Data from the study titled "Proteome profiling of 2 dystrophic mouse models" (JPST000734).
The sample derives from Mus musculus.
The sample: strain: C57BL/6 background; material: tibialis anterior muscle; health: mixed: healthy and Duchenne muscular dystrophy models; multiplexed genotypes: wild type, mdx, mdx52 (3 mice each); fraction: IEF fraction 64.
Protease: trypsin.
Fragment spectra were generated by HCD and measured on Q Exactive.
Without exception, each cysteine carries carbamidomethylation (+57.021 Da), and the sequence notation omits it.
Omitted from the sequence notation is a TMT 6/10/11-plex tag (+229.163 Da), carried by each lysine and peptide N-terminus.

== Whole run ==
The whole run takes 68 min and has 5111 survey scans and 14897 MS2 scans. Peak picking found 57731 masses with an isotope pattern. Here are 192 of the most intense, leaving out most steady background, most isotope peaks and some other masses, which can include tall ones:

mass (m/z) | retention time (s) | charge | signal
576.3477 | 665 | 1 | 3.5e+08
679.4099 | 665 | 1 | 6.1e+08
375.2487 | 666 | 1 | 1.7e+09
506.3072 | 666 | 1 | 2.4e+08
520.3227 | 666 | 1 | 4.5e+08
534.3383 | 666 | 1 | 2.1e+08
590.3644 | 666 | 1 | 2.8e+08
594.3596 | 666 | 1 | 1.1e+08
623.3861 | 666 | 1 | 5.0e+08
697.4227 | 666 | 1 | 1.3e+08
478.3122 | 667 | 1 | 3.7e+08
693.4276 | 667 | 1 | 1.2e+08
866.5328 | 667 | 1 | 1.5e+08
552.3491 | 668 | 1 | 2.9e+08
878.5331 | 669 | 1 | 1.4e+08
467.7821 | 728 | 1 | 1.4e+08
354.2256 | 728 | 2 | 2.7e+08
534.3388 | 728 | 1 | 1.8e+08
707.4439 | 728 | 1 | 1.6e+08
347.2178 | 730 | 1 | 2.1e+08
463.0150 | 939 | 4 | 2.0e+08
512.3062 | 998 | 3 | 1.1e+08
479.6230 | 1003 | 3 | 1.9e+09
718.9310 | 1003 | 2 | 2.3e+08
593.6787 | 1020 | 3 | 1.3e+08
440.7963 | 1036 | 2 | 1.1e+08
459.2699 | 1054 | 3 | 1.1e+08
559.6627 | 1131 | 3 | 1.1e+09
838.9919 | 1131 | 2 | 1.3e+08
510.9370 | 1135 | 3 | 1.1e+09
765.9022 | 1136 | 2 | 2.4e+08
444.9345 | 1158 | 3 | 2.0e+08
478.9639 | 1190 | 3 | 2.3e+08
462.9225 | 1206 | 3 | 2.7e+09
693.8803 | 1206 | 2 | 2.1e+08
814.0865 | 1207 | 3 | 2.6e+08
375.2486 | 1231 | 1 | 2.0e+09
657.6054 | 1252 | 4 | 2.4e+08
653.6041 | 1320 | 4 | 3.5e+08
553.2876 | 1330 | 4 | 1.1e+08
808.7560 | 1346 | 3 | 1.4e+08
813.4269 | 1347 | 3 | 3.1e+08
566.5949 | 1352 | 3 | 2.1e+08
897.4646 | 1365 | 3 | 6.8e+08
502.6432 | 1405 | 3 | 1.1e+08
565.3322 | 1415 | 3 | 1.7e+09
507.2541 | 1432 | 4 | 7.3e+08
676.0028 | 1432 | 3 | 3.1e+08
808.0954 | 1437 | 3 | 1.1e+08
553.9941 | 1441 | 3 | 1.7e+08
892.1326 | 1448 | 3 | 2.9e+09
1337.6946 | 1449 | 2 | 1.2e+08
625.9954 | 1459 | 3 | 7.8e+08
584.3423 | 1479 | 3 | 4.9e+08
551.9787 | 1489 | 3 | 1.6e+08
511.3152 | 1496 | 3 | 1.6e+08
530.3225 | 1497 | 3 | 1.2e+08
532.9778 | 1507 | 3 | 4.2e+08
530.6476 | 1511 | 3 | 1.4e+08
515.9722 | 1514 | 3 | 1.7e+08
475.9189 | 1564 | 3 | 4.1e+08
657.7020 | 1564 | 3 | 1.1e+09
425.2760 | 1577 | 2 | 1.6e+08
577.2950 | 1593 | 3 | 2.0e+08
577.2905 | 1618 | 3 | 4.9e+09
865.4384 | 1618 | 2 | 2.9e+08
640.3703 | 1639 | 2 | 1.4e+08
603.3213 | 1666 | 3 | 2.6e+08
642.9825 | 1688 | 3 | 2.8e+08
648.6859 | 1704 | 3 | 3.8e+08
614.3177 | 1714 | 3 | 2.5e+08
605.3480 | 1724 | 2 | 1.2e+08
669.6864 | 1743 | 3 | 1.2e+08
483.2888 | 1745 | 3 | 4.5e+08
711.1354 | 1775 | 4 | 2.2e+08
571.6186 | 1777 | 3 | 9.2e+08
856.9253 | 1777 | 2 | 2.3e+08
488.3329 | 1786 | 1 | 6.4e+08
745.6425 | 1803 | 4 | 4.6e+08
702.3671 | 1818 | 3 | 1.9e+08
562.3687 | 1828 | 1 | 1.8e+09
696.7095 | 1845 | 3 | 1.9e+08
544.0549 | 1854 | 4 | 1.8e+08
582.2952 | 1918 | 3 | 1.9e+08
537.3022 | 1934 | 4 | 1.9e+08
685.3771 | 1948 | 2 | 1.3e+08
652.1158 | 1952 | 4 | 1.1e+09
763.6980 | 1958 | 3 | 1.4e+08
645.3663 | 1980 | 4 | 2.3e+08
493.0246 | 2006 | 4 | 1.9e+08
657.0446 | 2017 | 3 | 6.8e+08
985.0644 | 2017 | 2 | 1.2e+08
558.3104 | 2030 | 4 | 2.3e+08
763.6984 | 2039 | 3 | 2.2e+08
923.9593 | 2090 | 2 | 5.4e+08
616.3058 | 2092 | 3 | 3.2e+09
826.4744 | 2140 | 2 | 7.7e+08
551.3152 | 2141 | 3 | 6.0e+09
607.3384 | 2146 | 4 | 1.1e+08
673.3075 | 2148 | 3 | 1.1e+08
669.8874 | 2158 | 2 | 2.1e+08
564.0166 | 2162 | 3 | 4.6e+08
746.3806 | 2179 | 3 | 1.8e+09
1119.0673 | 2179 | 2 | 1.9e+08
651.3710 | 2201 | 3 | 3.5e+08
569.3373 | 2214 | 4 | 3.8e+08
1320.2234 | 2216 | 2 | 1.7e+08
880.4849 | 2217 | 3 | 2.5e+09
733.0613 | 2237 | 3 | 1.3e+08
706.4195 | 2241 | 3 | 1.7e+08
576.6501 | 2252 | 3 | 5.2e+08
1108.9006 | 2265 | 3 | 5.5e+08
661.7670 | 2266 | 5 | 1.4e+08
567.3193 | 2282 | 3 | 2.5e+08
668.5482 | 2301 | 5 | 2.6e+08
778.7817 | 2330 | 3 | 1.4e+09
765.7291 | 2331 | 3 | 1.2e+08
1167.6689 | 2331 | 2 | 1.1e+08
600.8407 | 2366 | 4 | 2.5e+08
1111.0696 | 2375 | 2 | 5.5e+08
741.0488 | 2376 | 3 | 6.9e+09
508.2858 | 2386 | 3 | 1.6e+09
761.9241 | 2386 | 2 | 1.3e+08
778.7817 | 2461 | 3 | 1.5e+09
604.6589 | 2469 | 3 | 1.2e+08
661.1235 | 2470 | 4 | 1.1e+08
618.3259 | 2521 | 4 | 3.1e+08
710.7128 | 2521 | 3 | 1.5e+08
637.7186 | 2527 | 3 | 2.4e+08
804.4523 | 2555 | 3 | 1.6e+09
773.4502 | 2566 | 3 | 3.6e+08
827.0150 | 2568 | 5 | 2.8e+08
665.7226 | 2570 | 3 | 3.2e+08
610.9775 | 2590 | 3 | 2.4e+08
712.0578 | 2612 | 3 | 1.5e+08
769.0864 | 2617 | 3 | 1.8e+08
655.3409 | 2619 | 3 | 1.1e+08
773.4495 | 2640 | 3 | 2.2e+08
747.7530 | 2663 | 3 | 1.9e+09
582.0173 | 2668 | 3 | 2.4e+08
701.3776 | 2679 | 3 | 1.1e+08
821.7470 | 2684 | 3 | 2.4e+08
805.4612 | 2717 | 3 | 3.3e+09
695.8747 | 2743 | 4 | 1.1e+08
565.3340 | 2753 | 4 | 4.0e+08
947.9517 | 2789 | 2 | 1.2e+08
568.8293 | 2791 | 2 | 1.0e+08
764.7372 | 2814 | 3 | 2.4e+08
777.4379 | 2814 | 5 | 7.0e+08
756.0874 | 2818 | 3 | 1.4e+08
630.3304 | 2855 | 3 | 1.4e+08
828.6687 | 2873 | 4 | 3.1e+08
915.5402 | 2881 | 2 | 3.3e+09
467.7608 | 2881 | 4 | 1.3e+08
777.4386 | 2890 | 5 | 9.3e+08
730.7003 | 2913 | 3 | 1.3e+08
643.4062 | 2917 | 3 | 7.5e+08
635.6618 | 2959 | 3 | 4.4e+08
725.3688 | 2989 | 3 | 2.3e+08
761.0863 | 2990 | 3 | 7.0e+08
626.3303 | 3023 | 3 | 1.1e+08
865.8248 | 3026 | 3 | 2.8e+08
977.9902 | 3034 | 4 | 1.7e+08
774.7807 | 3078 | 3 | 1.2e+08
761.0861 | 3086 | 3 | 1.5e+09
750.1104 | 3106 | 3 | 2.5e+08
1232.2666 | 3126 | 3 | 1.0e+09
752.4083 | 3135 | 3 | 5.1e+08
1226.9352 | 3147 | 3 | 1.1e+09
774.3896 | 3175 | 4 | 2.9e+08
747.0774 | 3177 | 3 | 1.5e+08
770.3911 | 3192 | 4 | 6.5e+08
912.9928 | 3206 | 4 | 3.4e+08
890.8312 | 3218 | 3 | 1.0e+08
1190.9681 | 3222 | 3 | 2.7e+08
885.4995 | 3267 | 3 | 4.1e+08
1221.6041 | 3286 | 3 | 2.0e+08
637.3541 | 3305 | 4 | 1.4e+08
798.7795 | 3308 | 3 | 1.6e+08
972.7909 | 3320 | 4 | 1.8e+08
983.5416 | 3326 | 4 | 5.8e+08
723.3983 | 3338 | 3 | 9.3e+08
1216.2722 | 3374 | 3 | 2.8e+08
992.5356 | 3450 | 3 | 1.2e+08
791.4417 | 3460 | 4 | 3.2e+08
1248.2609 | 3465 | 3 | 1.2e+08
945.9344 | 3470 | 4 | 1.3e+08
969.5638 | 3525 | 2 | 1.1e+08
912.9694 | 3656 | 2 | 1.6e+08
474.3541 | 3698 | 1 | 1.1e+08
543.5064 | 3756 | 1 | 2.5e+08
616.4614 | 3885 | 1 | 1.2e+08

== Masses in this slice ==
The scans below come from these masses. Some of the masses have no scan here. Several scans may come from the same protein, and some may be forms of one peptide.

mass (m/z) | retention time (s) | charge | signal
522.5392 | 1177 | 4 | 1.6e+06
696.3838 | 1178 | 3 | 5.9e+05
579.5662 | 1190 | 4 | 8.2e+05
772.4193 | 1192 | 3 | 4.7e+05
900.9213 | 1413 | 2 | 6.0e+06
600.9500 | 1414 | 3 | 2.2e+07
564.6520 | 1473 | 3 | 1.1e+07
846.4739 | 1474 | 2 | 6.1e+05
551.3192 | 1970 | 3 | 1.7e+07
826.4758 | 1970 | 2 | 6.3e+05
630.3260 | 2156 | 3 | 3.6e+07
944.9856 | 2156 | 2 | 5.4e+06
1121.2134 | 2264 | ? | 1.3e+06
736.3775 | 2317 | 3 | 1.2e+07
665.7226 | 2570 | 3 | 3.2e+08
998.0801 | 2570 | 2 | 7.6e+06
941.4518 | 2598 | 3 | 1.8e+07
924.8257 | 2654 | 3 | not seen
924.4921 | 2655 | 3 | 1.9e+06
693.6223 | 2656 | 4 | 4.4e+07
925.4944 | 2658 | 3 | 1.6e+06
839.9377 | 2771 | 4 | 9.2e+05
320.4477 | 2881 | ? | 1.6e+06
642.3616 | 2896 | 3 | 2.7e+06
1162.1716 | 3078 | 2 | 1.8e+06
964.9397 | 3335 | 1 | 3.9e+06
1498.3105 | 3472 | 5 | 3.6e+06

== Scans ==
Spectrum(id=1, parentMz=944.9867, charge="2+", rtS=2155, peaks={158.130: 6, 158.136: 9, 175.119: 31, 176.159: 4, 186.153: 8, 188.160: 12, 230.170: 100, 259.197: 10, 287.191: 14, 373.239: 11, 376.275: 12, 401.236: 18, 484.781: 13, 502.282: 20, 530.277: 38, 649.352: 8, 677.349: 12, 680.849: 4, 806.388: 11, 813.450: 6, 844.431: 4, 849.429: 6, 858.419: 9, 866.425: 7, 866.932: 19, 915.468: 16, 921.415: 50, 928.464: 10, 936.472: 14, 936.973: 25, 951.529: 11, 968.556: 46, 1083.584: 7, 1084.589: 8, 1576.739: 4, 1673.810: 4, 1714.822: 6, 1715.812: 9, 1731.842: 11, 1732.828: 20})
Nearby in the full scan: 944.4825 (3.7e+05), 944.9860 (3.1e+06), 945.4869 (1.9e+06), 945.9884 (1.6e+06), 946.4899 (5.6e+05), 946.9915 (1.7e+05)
Peptide: GNEFEDYCLKR (99%)
Interpreted peaks:
y1: 175.119
whole tag: 230.170
a1: 259.197
b1: 287.191
a2: 373.239
b2: 401.236
y5²⁺: 484.781
a3: 502.282
b3: 530.277
a4: 649.352
b4: 677.349
b5: 806.388
b6: 921.415
p-NH3²⁺: 936.472
p-NH3²⁺+i: 936.973
y5-NH3: 951.529
y5: 968.556
y6: 1083.584
y6+i: 1084.589

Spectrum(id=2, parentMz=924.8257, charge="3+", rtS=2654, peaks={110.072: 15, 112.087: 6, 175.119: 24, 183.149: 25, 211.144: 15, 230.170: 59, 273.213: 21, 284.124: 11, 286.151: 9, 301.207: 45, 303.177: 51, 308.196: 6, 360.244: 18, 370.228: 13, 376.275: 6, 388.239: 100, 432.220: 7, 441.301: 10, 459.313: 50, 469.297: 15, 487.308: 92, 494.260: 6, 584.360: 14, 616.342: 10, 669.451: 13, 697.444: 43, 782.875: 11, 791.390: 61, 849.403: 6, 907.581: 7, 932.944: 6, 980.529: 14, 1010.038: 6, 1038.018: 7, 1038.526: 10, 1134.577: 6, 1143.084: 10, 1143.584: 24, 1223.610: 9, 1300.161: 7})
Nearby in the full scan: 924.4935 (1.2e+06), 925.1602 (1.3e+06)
Peptide: ASVPIPIPADSRDNELNHAIEQR picked at isotope +1 (99%)
Interpreted peaks:
immonium H: 110.072
immonium R-NH3: 112.087
y1: 175.119
internal PI-CO: 183.149
internal PI: 211.144
whole tag: 230.170
a1: 273.213
internal PAD: 284.124
y2-NH3: 286.151
b1: 301.207
y2: 303.177
internal PIP: 308.196
a2: 360.244
b2-H2O: 370.228
b2: 388.239
y3: 432.220
a3: 459.313
b3-H2O: 469.297
b3: 487.308
internal PIPAD: 494.260
b4: 584.360
y5: 616.342
a5: 669.451
b5: 697.444
y13-NH3²⁺: 782.875
y13²⁺: 791.390
b7: 907.581
y16²⁺: 932.944
y8: 980.529
b17²⁺: 1010.038
y18²⁺: 1038.018
y18²⁺+i: 1038.526
y20-NH3²⁺: 1134.577
y20²⁺: 1143.084
y20²⁺+i: 1143.584
y10: 1223.610

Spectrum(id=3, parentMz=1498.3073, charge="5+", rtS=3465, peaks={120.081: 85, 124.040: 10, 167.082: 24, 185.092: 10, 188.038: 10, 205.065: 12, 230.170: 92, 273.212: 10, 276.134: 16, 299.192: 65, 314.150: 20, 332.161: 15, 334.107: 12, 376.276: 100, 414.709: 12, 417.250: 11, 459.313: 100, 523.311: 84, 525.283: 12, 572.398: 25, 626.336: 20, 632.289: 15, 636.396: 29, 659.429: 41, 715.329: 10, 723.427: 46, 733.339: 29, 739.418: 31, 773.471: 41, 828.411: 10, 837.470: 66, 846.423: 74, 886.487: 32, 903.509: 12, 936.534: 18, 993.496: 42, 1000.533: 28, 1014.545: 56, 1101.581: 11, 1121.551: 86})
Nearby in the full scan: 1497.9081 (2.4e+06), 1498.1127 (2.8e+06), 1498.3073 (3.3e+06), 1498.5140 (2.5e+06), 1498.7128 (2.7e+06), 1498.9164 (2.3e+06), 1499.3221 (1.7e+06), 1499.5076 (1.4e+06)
Peptide: none found

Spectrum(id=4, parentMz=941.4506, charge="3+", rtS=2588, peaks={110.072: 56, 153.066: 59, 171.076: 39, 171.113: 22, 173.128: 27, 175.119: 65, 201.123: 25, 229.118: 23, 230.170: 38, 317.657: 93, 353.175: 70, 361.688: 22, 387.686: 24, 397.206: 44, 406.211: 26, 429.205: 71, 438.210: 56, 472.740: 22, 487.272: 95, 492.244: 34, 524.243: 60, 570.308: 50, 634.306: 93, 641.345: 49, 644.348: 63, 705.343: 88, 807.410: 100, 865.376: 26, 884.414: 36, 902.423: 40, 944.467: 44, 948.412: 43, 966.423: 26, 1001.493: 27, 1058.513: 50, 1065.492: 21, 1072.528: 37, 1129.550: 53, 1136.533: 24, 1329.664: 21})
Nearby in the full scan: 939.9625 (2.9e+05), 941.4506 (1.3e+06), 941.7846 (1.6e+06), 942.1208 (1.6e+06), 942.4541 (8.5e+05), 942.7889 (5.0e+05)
Peptide: EGAM[+15.9949]ACTVAVEESIANHYNNQIR (99%)
Interpreted peaks:
immonium H: 110.072
internal VA: 171.113
internal TV-CO: 173.128
y1: 175.119
internal TV: 201.123
internal VE: 229.118
whole tag: 230.170
y7²⁺: 472.740
b3: 487.272
b4-CH4SO: 570.308
b4: 634.306
b5-CH4SO: 641.345
y5: 644.348
b5: 705.343
y6: 807.410
b6: 865.376
b7-CH4SO: 902.423
y7: 944.467
b7-H2O: 948.412
b7: 966.423
b8-CH4SO: 1001.493
y8: 1058.513
b8: 1065.492
b9-CH4SO: 1072.528
y9: 1129.550
b9: 1136.533
y11: 1329.664

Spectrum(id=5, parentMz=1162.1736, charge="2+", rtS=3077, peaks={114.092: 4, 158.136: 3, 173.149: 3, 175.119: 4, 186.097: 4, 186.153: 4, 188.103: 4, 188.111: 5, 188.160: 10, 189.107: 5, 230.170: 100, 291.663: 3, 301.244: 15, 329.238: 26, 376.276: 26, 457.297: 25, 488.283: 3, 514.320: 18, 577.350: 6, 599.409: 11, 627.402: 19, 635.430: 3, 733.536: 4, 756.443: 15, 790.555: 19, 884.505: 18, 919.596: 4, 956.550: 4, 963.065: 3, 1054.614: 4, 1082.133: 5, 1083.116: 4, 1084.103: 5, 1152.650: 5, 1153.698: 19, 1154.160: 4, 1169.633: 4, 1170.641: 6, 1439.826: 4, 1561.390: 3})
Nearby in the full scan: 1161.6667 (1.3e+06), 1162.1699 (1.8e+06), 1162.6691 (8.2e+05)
Peptide: VQGLEQAVDSFEGKK picked at isotope +1 (99%)
Interpreted peaks:
whole tag: 230.170
a1: 301.244
b1: 329.238
y1: 376.276
b2: 457.297
b3: 514.320
a4: 599.409
b4: 627.402
y2: 733.536
b5: 756.443
y3: 790.555
b6: 884.505
y4: 919.596
b8: 1054.614
y6: 1153.698
b9: 1169.633
b9+i: 1170.641

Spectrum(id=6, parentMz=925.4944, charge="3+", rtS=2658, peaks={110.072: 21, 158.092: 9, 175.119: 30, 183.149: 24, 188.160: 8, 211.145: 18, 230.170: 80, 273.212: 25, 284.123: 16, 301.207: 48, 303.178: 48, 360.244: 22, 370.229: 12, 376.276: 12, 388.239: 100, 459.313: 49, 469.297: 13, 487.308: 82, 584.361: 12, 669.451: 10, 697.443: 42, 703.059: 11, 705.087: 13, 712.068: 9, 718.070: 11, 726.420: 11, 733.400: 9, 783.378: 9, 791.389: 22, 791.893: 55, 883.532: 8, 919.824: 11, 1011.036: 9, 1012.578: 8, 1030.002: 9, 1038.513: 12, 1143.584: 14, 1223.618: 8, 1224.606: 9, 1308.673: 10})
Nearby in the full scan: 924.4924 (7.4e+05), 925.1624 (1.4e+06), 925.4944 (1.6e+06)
Peptide: ASVPIPIPADSRDNELNHAIEQR picked at isotope +3 (60%) / ASVPIPIPADSRDNELN[+0.9840]HAIEQR picked at isotope +2 (15%) / ASVPIPIPADSRDN[+0.9840]ELNHAIEQR picked at isotope +2 (10%)
Either deamidation, or the instrument picked a heavier isotope.
Interpreted peaks under the best match:
immonium H: 110.072
y1-NH3: 158.092
y1: 175.119
internal PI-CO: 183.149
internal PI: 211.145
whole tag: 230.170
a1: 273.212
internal PAD: 284.123
b1: 301.207
y2: 303.178
a2: 360.244
b2-H2O: 370.229
b2: 388.239
a3: 459.313
b3-H2O: 469.297
b3: 487.308
b4: 584.361
a5: 669.451
b5: 697.443
y13²⁺: 791.389
y13²⁺+i: 791.893
y10: 1223.618

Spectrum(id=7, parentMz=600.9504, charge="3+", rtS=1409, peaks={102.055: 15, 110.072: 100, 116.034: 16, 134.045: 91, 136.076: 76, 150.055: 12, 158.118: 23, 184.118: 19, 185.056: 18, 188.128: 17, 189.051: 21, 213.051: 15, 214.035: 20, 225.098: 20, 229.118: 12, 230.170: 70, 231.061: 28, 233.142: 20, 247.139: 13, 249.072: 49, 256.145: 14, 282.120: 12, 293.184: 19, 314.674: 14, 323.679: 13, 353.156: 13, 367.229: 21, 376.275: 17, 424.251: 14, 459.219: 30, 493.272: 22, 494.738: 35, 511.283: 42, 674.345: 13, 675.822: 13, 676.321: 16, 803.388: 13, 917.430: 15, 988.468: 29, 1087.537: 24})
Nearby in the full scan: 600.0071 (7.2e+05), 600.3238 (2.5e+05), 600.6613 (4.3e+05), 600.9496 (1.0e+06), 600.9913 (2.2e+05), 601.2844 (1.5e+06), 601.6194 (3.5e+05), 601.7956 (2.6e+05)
Peptide: HGSYENAVHSGALDD (99%)
Interpreted peaks:
immonium E: 102.055
immonium H: 110.072
y1-H2O: 116.034
y1: 134.045
immonium Y: 136.076
b1²⁺: 184.118
internal HS: 225.098
internal LD: 229.118
whole tag: 230.170
y2-H2O: 231.061
b3-H2O²⁺: 247.139
y2: 249.072
b3²⁺: 256.145
internal HSG: 282.120
internal HSGA: 353.156
b1: 367.229
b2: 424.251
b6²⁺: 459.219
b3-H2O: 493.272
b7²⁺: 494.738
b3: 511.283
b4: 674.345
b11-H2O²⁺: 675.822
b11-NH3²⁺: 676.321
b5: 803.388
b6: 917.430
b7: 988.468
b8: 1087.537

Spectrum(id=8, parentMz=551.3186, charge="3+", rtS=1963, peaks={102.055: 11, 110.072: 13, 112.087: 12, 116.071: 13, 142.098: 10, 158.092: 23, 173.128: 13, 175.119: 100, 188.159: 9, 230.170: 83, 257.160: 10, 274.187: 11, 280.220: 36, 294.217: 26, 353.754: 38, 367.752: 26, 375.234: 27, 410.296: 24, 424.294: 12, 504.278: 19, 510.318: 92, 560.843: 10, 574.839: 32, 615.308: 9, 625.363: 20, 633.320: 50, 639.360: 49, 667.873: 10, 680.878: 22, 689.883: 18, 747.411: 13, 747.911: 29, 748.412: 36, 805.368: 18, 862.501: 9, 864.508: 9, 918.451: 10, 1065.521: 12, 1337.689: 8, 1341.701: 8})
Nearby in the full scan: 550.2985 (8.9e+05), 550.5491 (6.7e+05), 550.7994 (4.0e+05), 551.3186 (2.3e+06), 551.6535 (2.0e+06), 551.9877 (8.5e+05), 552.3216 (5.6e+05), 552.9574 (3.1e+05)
Peptide: TISKMEETVR (95%)
Interpreted peaks:
immonium E: 102.055
immonium R-NH3: 112.087
y1-NH3: 158.092
y1: 175.119
whole tag: 230.170
y2-NH3: 257.160
y2: 274.187
y3: 375.234
y4: 504.278
b5²⁺: 510.318
b6²⁺: 574.839
y5-H2O: 615.308
y5: 633.320
b7²⁺: 639.360
b8-H2O²⁺: 680.878
b8²⁺: 689.883

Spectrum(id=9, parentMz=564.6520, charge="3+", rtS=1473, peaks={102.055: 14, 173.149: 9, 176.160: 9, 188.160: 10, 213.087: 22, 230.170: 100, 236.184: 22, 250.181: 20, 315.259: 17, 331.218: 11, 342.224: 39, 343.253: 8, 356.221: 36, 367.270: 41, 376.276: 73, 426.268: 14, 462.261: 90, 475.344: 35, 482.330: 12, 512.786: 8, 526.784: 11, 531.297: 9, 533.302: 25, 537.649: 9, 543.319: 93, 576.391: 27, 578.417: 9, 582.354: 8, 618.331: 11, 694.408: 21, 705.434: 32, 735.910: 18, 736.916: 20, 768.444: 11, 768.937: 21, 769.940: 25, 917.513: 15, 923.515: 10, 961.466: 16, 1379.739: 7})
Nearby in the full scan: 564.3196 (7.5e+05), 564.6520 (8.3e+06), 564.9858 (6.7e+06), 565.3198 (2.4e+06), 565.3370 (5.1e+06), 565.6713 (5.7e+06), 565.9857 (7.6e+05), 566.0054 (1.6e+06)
Peptide: IRM[+15.9949]EPDETVK (99%)
Interpreted peaks:
immonium E: 102.055
whole tag: 230.170
b2²⁺: 250.181
a1: 315.259
b1: 343.253
y1: 376.276
y2: 475.344
b2-NH3: 482.330
p-CH4SO³⁺: 543.319
y3: 576.391
y4: 705.434
y6: 917.513
b6-CH4SO: 923.515

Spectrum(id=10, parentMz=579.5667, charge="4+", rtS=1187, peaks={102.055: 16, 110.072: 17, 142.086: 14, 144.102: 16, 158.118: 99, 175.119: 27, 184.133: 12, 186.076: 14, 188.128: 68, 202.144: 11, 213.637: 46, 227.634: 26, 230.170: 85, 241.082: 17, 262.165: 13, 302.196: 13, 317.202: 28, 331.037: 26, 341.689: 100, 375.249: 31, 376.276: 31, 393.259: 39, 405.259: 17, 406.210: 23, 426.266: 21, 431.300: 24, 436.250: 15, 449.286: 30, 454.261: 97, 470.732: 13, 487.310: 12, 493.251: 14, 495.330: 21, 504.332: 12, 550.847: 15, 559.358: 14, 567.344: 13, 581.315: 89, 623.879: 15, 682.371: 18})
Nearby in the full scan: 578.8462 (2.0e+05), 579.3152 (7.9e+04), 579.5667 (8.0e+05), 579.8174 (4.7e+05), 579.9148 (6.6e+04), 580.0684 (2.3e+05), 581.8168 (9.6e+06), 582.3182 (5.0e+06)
Peptide: SHLDEEEEQQKQK (99%)
Interpreted peaks:
immonium E: 102.055
immonium H: 110.072
b2²⁺: 227.634
whole tag: 230.170
b1: 317.202
b4²⁺: 341.689
y1: 376.276
b5²⁺: 406.210
a2: 426.266
y3²⁺: 431.300
b2-H2O: 436.250
b2: 454.261
b6²⁺: 470.732
y2-NH3: 487.310
y4²⁺: 495.330
y2: 504.332
y5-NH3²⁺: 550.847
y5²⁺: 559.358
b3: 567.344
y6²⁺: 623.879
b4: 682.371

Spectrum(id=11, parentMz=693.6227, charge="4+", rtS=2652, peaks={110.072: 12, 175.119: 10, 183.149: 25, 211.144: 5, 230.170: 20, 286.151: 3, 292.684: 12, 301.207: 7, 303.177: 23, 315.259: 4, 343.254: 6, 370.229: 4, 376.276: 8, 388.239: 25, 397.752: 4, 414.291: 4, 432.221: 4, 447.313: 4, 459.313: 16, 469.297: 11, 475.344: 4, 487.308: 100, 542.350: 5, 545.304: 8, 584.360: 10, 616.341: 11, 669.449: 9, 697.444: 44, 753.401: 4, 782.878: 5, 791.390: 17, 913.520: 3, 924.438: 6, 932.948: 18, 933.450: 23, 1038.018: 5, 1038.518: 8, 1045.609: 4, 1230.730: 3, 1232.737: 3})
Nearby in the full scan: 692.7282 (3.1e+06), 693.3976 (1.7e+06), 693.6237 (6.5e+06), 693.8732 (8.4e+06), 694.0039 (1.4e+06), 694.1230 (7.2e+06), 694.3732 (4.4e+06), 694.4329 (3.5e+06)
Peptide: ASVPIPIPADSRDNELNHAIEQR (99%)
Interpreted peaks:
immonium H: 110.072
y1: 175.119
internal PI-CO: 183.149
internal PI: 211.144
whole tag: 230.170
y2-NH3: 286.151
b1: 301.207
y2: 303.177
b2-H2O: 370.229
b2: 388.239
y3: 432.221
a3: 459.313
b3-H2O: 469.297
b3: 487.308
y4: 545.304
b4: 584.360
y5: 616.341
a5: 669.449
b5: 697.444
y6: 753.401
y13-NH3²⁺: 782.878
y13²⁺: 791.390
y16-NH3²⁺: 924.438
y16²⁺: 932.948
y16²⁺+i: 933.450
y18²⁺: 1038.018
y18²⁺+i: 1038.518

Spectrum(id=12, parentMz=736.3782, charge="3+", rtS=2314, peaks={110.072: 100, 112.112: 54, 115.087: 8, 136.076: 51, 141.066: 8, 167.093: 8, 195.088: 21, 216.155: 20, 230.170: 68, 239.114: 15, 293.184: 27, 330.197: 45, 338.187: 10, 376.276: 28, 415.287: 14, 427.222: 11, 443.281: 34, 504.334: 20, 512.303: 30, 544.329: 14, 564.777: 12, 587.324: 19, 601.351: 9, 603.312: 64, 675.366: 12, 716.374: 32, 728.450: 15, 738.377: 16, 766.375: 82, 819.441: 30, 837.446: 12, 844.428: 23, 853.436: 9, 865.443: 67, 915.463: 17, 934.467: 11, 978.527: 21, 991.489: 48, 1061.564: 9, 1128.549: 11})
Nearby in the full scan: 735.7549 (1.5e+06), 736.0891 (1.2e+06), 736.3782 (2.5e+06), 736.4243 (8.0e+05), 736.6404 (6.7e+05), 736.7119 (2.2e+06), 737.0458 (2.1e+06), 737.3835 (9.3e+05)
Peptide: NICYVVTHGDAKDQE (40%) / another sequence or form (60%)
Interpreted peaks:
immonium H: 110.072
immonium Y: 136.076
whole tag: 230.170
internal DAK: 544.329
y8²⁺: 564.777
internal KDQ: 601.351
y5: 819.441
y6: 934.467
b6: 978.527
y7: 991.489
b7-H2O: 1061.564
y8: 1128.549

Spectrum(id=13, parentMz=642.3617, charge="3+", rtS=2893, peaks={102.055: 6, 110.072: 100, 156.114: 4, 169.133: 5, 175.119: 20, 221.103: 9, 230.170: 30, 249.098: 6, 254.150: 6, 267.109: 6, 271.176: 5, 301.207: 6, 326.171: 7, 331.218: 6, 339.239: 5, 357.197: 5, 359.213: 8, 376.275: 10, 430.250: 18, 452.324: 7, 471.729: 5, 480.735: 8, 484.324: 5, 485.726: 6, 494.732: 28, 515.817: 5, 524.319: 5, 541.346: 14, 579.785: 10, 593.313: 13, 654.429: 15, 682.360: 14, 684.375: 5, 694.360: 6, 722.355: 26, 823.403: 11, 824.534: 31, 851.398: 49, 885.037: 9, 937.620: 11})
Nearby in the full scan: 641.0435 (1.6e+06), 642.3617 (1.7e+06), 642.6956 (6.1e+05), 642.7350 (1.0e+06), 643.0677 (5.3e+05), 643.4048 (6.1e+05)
Peptide: AEYEEHLGILGPVIR (99%)
Interpreted peaks:
immonium E: 102.055
immonium H: 110.072
y1: 175.119
whole tag: 230.170
internal EH-H2O: 249.098
internal GPV: 254.150
internal EH: 267.109
y5²⁺: 271.176
b1: 301.207
b2: 430.250
y4: 484.324
b6-H2O²⁺: 485.726
b6²⁺: 494.732
y5-NH3: 524.319
y5: 541.346
b8²⁺: 579.785
b3: 593.313
y6: 654.429
a4: 694.360
b4: 722.355
a5: 823.403
y8: 824.534
b5: 851.398
y9: 937.620

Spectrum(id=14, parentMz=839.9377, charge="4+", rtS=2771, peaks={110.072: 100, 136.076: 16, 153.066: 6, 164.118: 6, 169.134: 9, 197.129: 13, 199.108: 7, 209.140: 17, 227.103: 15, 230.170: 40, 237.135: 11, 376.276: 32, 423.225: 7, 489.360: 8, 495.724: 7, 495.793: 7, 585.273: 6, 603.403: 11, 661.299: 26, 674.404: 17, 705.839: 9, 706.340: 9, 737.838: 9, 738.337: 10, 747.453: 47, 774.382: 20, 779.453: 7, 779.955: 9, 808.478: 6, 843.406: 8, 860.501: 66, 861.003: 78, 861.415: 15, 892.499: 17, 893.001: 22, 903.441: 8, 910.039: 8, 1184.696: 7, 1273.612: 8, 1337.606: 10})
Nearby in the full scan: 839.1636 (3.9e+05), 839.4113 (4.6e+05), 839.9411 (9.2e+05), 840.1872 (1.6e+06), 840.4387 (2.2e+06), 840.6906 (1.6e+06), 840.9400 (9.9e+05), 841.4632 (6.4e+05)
Peptide: DNSDLSM[+15.9949]ESIHVPEPVISIAM[+15.9949]RPSNK (90%)
Interpreted peaks:
immonium H: 110.072
whole tag: 230.170
y1: 376.276
internal VPEP: 423.225
b4: 661.299
y4: 674.404
b11²⁺: 737.838
b11²⁺+i: 738.337
y12-CH4SO²⁺: 747.453
b5: 774.382
y12²⁺: 779.453
y12²⁺+i: 779.955
b6-H2O: 843.406
y14-CH4SO²⁺: 860.501
y14-CH4SO²⁺+i: 861.003
b6: 861.415
y14²⁺: 892.499
y14²⁺+i: 893.001
y9-CH4SO: 1184.696
b10-CH4SO: 1273.612
b10: 1337.606

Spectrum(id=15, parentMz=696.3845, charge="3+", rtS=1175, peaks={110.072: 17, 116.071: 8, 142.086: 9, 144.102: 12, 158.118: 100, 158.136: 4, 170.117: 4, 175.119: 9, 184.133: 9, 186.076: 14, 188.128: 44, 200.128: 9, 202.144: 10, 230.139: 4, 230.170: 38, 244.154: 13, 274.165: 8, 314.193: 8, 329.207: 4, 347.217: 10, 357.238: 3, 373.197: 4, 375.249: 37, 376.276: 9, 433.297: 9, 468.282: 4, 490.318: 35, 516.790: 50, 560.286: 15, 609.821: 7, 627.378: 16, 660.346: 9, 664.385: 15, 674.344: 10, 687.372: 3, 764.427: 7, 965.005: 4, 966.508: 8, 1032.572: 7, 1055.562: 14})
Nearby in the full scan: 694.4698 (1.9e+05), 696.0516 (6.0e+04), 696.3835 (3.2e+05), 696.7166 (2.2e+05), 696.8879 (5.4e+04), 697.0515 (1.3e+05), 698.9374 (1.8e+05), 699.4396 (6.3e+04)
Peptide: NTDKN[+0.9840]GEELHGGK (99%)
Interpreted peaks:
immonium H: 110.072
whole tag: 230.170
y4²⁺: 314.193
y1: 376.276
y2: 433.297
y3: 490.318
b5²⁺: 516.790
b3: 560.286
b7²⁺: 609.821
y4: 627.378
b8²⁺: 674.344
y10²⁺: 764.427
b5: 1032.572
y8: 1055.562

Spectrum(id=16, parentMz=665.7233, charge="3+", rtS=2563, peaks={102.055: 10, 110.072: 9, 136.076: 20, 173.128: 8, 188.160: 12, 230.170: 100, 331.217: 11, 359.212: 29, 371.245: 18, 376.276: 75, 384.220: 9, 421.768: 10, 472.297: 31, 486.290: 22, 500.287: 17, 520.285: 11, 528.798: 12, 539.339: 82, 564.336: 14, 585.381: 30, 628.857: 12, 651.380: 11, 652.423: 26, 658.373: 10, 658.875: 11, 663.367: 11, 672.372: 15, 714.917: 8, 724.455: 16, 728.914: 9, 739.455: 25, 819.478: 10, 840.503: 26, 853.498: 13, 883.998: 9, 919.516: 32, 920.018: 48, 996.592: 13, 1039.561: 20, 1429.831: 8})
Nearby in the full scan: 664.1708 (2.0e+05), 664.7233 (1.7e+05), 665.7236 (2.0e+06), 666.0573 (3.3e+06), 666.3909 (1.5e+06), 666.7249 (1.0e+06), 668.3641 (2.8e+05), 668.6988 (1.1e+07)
Peptide: ELIREEGVTSLYK (99%)
Interpreted peaks:
immonium E: 102.055
immonium Y: 136.076
whole tag: 230.170
a1: 331.217
b1: 359.212
b4²⁺: 371.245
y1: 376.276
b2: 472.297
b6²⁺: 500.287
b7-NH3²⁺: 520.285
b7²⁺: 528.798
y2: 539.339
b3: 585.381
b9²⁺: 628.857
y3: 652.423
b10-H2O²⁺: 663.367
b10²⁺: 672.372
b4-NH3: 724.455
b11²⁺: 728.914
y4: 739.455
y5: 840.503
b5-NH3: 853.498
y7: 996.592
b7-NH3: 1039.561

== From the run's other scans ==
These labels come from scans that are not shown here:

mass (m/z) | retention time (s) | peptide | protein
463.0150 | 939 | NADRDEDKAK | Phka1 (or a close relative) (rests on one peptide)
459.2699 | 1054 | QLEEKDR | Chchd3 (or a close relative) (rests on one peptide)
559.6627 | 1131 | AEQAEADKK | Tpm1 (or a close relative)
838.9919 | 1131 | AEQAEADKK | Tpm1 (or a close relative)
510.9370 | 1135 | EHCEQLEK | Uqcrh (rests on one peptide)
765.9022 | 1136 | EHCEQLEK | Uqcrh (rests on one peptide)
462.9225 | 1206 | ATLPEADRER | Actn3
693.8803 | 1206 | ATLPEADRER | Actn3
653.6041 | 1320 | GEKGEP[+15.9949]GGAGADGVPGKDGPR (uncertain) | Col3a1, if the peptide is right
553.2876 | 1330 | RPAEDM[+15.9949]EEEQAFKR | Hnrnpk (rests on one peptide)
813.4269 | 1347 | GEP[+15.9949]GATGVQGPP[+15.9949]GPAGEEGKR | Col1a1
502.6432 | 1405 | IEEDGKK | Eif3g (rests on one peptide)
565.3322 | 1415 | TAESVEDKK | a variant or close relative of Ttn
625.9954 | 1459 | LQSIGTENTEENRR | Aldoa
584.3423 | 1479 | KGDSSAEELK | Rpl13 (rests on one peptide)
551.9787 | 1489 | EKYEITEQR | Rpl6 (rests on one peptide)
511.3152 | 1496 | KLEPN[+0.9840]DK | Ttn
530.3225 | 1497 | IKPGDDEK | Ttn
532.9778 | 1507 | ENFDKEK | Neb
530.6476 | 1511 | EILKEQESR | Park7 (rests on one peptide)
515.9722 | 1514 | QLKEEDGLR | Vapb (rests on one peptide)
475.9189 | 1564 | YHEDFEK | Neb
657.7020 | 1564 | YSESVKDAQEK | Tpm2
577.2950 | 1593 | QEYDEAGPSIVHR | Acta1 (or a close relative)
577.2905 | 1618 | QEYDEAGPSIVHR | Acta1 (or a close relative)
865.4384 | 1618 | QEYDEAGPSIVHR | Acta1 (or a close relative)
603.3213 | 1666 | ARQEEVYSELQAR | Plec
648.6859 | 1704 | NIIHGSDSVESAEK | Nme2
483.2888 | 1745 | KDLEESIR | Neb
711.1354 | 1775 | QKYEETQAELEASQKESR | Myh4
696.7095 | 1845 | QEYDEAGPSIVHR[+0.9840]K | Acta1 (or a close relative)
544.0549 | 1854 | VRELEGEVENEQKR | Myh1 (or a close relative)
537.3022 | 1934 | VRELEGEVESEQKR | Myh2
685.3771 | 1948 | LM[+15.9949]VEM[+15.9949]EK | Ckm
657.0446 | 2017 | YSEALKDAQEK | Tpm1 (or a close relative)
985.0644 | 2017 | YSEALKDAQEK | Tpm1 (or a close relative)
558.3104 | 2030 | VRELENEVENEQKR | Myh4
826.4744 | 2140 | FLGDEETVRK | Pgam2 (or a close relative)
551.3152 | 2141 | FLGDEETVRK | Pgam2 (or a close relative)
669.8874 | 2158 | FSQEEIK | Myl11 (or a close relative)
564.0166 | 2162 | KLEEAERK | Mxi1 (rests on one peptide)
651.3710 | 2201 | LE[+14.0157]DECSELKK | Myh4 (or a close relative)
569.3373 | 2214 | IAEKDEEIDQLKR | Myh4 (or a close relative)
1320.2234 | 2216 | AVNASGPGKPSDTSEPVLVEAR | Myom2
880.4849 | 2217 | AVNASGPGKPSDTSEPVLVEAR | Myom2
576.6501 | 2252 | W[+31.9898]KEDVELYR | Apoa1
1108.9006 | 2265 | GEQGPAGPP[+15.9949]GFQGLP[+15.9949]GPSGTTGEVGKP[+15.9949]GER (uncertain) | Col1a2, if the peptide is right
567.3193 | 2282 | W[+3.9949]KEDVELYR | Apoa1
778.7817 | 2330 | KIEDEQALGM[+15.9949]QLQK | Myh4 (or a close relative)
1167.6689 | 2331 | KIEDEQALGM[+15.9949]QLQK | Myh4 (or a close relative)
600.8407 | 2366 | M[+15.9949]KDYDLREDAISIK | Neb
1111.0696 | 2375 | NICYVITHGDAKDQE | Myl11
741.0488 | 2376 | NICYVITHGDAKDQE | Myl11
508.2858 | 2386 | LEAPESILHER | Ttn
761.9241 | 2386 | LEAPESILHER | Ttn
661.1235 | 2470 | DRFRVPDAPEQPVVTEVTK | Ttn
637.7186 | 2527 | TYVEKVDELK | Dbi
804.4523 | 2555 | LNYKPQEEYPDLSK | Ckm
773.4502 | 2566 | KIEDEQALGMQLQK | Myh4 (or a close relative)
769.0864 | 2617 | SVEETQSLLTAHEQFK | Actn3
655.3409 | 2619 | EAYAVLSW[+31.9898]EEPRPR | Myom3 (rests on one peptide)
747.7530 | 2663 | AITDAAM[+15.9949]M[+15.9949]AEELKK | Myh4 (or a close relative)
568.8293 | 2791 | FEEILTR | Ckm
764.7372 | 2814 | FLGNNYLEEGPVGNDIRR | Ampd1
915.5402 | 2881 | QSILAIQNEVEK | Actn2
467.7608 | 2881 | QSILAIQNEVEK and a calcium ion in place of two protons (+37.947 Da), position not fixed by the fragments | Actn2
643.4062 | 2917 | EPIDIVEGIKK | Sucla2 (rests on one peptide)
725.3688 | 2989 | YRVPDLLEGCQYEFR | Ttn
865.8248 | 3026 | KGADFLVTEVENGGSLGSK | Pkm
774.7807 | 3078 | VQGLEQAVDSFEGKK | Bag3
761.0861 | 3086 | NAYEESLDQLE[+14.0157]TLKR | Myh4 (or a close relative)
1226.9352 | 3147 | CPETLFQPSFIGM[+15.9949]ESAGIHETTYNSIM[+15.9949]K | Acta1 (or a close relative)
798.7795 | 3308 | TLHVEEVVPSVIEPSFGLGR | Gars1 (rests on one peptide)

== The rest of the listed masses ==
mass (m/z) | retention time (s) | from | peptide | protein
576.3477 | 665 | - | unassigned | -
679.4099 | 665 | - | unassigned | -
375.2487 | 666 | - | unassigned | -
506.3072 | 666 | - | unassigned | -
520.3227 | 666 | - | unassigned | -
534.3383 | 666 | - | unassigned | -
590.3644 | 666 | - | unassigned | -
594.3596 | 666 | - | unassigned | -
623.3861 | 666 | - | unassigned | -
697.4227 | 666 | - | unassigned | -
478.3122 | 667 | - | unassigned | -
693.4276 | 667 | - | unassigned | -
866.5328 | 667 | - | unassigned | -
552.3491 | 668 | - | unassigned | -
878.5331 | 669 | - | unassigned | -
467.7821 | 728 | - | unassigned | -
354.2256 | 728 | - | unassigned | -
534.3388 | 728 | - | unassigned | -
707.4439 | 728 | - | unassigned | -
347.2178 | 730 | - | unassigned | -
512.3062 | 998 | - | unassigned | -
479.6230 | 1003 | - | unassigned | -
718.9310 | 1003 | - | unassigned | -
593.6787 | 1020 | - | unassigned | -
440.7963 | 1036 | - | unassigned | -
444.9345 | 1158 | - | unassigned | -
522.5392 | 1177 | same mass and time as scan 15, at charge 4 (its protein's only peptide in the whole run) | NTDKN[+0.9840]GEELHGGK | Vps35 (rests on one peptide)
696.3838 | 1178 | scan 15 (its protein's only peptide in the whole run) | NTDKN[+0.9840]GEELHGGK | Vps35 (rests on one peptide)
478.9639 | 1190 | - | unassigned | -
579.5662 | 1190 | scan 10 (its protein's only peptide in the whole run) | SHLDEEEEQQKQK | Pdcl (rests on one peptide)
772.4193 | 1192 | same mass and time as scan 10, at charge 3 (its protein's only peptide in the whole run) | SHLDEEEEQQKQK | Pdcl (rests on one peptide)
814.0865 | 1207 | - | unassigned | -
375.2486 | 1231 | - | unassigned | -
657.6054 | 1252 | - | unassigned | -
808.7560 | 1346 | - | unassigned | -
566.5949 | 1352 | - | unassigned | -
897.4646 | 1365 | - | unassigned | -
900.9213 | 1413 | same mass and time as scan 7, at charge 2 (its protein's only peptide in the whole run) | HGSYENAVHSGALDD | Tcp1 (rests on one peptide)
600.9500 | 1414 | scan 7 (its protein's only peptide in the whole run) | HGSYENAVHSGALDD | Tcp1 (rests on one peptide)
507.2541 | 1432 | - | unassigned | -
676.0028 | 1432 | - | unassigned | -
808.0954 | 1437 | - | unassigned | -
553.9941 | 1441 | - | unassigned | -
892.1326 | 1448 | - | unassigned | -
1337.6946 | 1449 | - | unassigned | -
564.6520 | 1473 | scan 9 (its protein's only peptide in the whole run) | IRM[+15.9949]EPDETVK | Rad23a (rests on one peptide)
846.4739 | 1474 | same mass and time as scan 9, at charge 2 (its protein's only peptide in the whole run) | IRM[+15.9949]EPDETVK | Rad23a (rests on one peptide)
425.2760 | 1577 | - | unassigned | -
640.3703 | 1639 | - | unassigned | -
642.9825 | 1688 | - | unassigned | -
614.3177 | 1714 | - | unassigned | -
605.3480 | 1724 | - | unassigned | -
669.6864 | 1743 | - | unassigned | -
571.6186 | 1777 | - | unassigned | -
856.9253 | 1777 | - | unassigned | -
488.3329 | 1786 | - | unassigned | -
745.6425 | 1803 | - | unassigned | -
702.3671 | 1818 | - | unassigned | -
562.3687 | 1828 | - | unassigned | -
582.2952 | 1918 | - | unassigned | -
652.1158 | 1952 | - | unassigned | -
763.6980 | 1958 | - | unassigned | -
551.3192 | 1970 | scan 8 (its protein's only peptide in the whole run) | TISKMEETVR | Cfap44 (rests on one peptide)
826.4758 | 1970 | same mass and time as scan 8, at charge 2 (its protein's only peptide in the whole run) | TISKMEETVR | Cfap44 (rests on one peptide)
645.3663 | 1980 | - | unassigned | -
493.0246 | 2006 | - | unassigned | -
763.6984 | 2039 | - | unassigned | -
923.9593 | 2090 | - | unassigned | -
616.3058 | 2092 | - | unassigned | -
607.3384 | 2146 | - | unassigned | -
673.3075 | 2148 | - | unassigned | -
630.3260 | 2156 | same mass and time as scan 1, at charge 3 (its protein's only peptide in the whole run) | GNEFEDYCLKR | Ddx6 (rests on one peptide)
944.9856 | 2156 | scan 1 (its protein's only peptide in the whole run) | GNEFEDYCLKR | Ddx6 (rests on one peptide)
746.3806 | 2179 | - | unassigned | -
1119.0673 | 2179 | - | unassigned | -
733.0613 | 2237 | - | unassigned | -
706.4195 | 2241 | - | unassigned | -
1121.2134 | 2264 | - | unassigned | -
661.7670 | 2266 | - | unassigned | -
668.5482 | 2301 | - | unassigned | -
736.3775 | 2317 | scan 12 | NICYVVTHGDAKDQE (only a guess) | -
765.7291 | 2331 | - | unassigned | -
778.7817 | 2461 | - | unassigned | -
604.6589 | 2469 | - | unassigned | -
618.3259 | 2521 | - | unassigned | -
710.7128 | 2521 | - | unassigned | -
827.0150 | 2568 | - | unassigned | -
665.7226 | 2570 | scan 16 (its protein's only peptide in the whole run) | ELIREEGVTSLYK | Slc25a20 (rests on one peptide)
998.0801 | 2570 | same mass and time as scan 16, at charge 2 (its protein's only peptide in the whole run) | ELIREEGVTSLYK | Slc25a20 (rests on one peptide)
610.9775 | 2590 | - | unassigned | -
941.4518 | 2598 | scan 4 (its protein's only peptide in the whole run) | EGAM[+15.9949]ACTVAVEESIANHYNNQIR | Coq7 (rests on one peptide)
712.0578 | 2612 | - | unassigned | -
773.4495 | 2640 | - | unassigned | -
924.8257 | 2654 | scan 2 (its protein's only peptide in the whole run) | ASVPIPIPADSRDNELNHAIEQR picked at isotope +1 | Mypn (rests on one peptide)
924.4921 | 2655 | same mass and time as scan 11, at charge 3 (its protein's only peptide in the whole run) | ASVPIPIPADSRDNELNHAIEQR | Mypn (rests on one peptide)
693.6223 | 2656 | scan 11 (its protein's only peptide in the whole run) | ASVPIPIPADSRDNELNHAIEQR | Mypn (rests on one peptide)
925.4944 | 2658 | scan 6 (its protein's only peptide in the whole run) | ASVPIPIPADSRDNELNHAIEQR picked at isotope +3 (uncertain) | Mypn (rests on one peptide)
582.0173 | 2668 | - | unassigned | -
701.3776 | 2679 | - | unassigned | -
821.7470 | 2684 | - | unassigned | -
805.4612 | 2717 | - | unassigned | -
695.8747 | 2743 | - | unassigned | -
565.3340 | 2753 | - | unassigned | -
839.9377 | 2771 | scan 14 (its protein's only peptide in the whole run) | DNSDLSM[+15.9949]ESIHVPEPVISIAM[+15.9949]RPSNK | Gfm1 (rests on one peptide)
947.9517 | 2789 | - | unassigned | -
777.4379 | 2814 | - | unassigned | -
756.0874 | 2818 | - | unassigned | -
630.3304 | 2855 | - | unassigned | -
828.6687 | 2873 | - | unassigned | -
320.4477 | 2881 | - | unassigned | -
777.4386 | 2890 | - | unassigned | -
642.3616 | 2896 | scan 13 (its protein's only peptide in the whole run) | AEYEEHLGILGPVIR | F5 (rests on one peptide)
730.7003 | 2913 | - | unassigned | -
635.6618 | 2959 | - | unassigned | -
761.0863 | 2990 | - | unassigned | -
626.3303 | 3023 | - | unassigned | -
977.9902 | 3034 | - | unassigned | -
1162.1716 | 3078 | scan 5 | VQGLEQAVDSFEGKK picked at isotope +1 | Bag3
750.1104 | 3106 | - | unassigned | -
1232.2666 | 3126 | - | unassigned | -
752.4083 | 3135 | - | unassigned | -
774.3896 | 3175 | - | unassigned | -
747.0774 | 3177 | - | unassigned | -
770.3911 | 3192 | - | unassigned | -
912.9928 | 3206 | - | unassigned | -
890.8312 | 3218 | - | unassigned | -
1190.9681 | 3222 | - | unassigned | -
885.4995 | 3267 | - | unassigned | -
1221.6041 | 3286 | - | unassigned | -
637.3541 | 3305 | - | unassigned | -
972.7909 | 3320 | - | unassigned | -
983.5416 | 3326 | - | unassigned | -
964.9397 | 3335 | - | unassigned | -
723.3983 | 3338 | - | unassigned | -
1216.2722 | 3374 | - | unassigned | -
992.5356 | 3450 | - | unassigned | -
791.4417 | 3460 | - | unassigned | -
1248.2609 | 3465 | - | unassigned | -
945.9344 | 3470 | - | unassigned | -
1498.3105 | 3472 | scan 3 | unassigned | -
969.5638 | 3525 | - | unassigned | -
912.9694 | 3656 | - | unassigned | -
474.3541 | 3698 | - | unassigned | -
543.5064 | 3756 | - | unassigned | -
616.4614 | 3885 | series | likely an ethoxylated polymer, one of a series with steps of C2H4O | -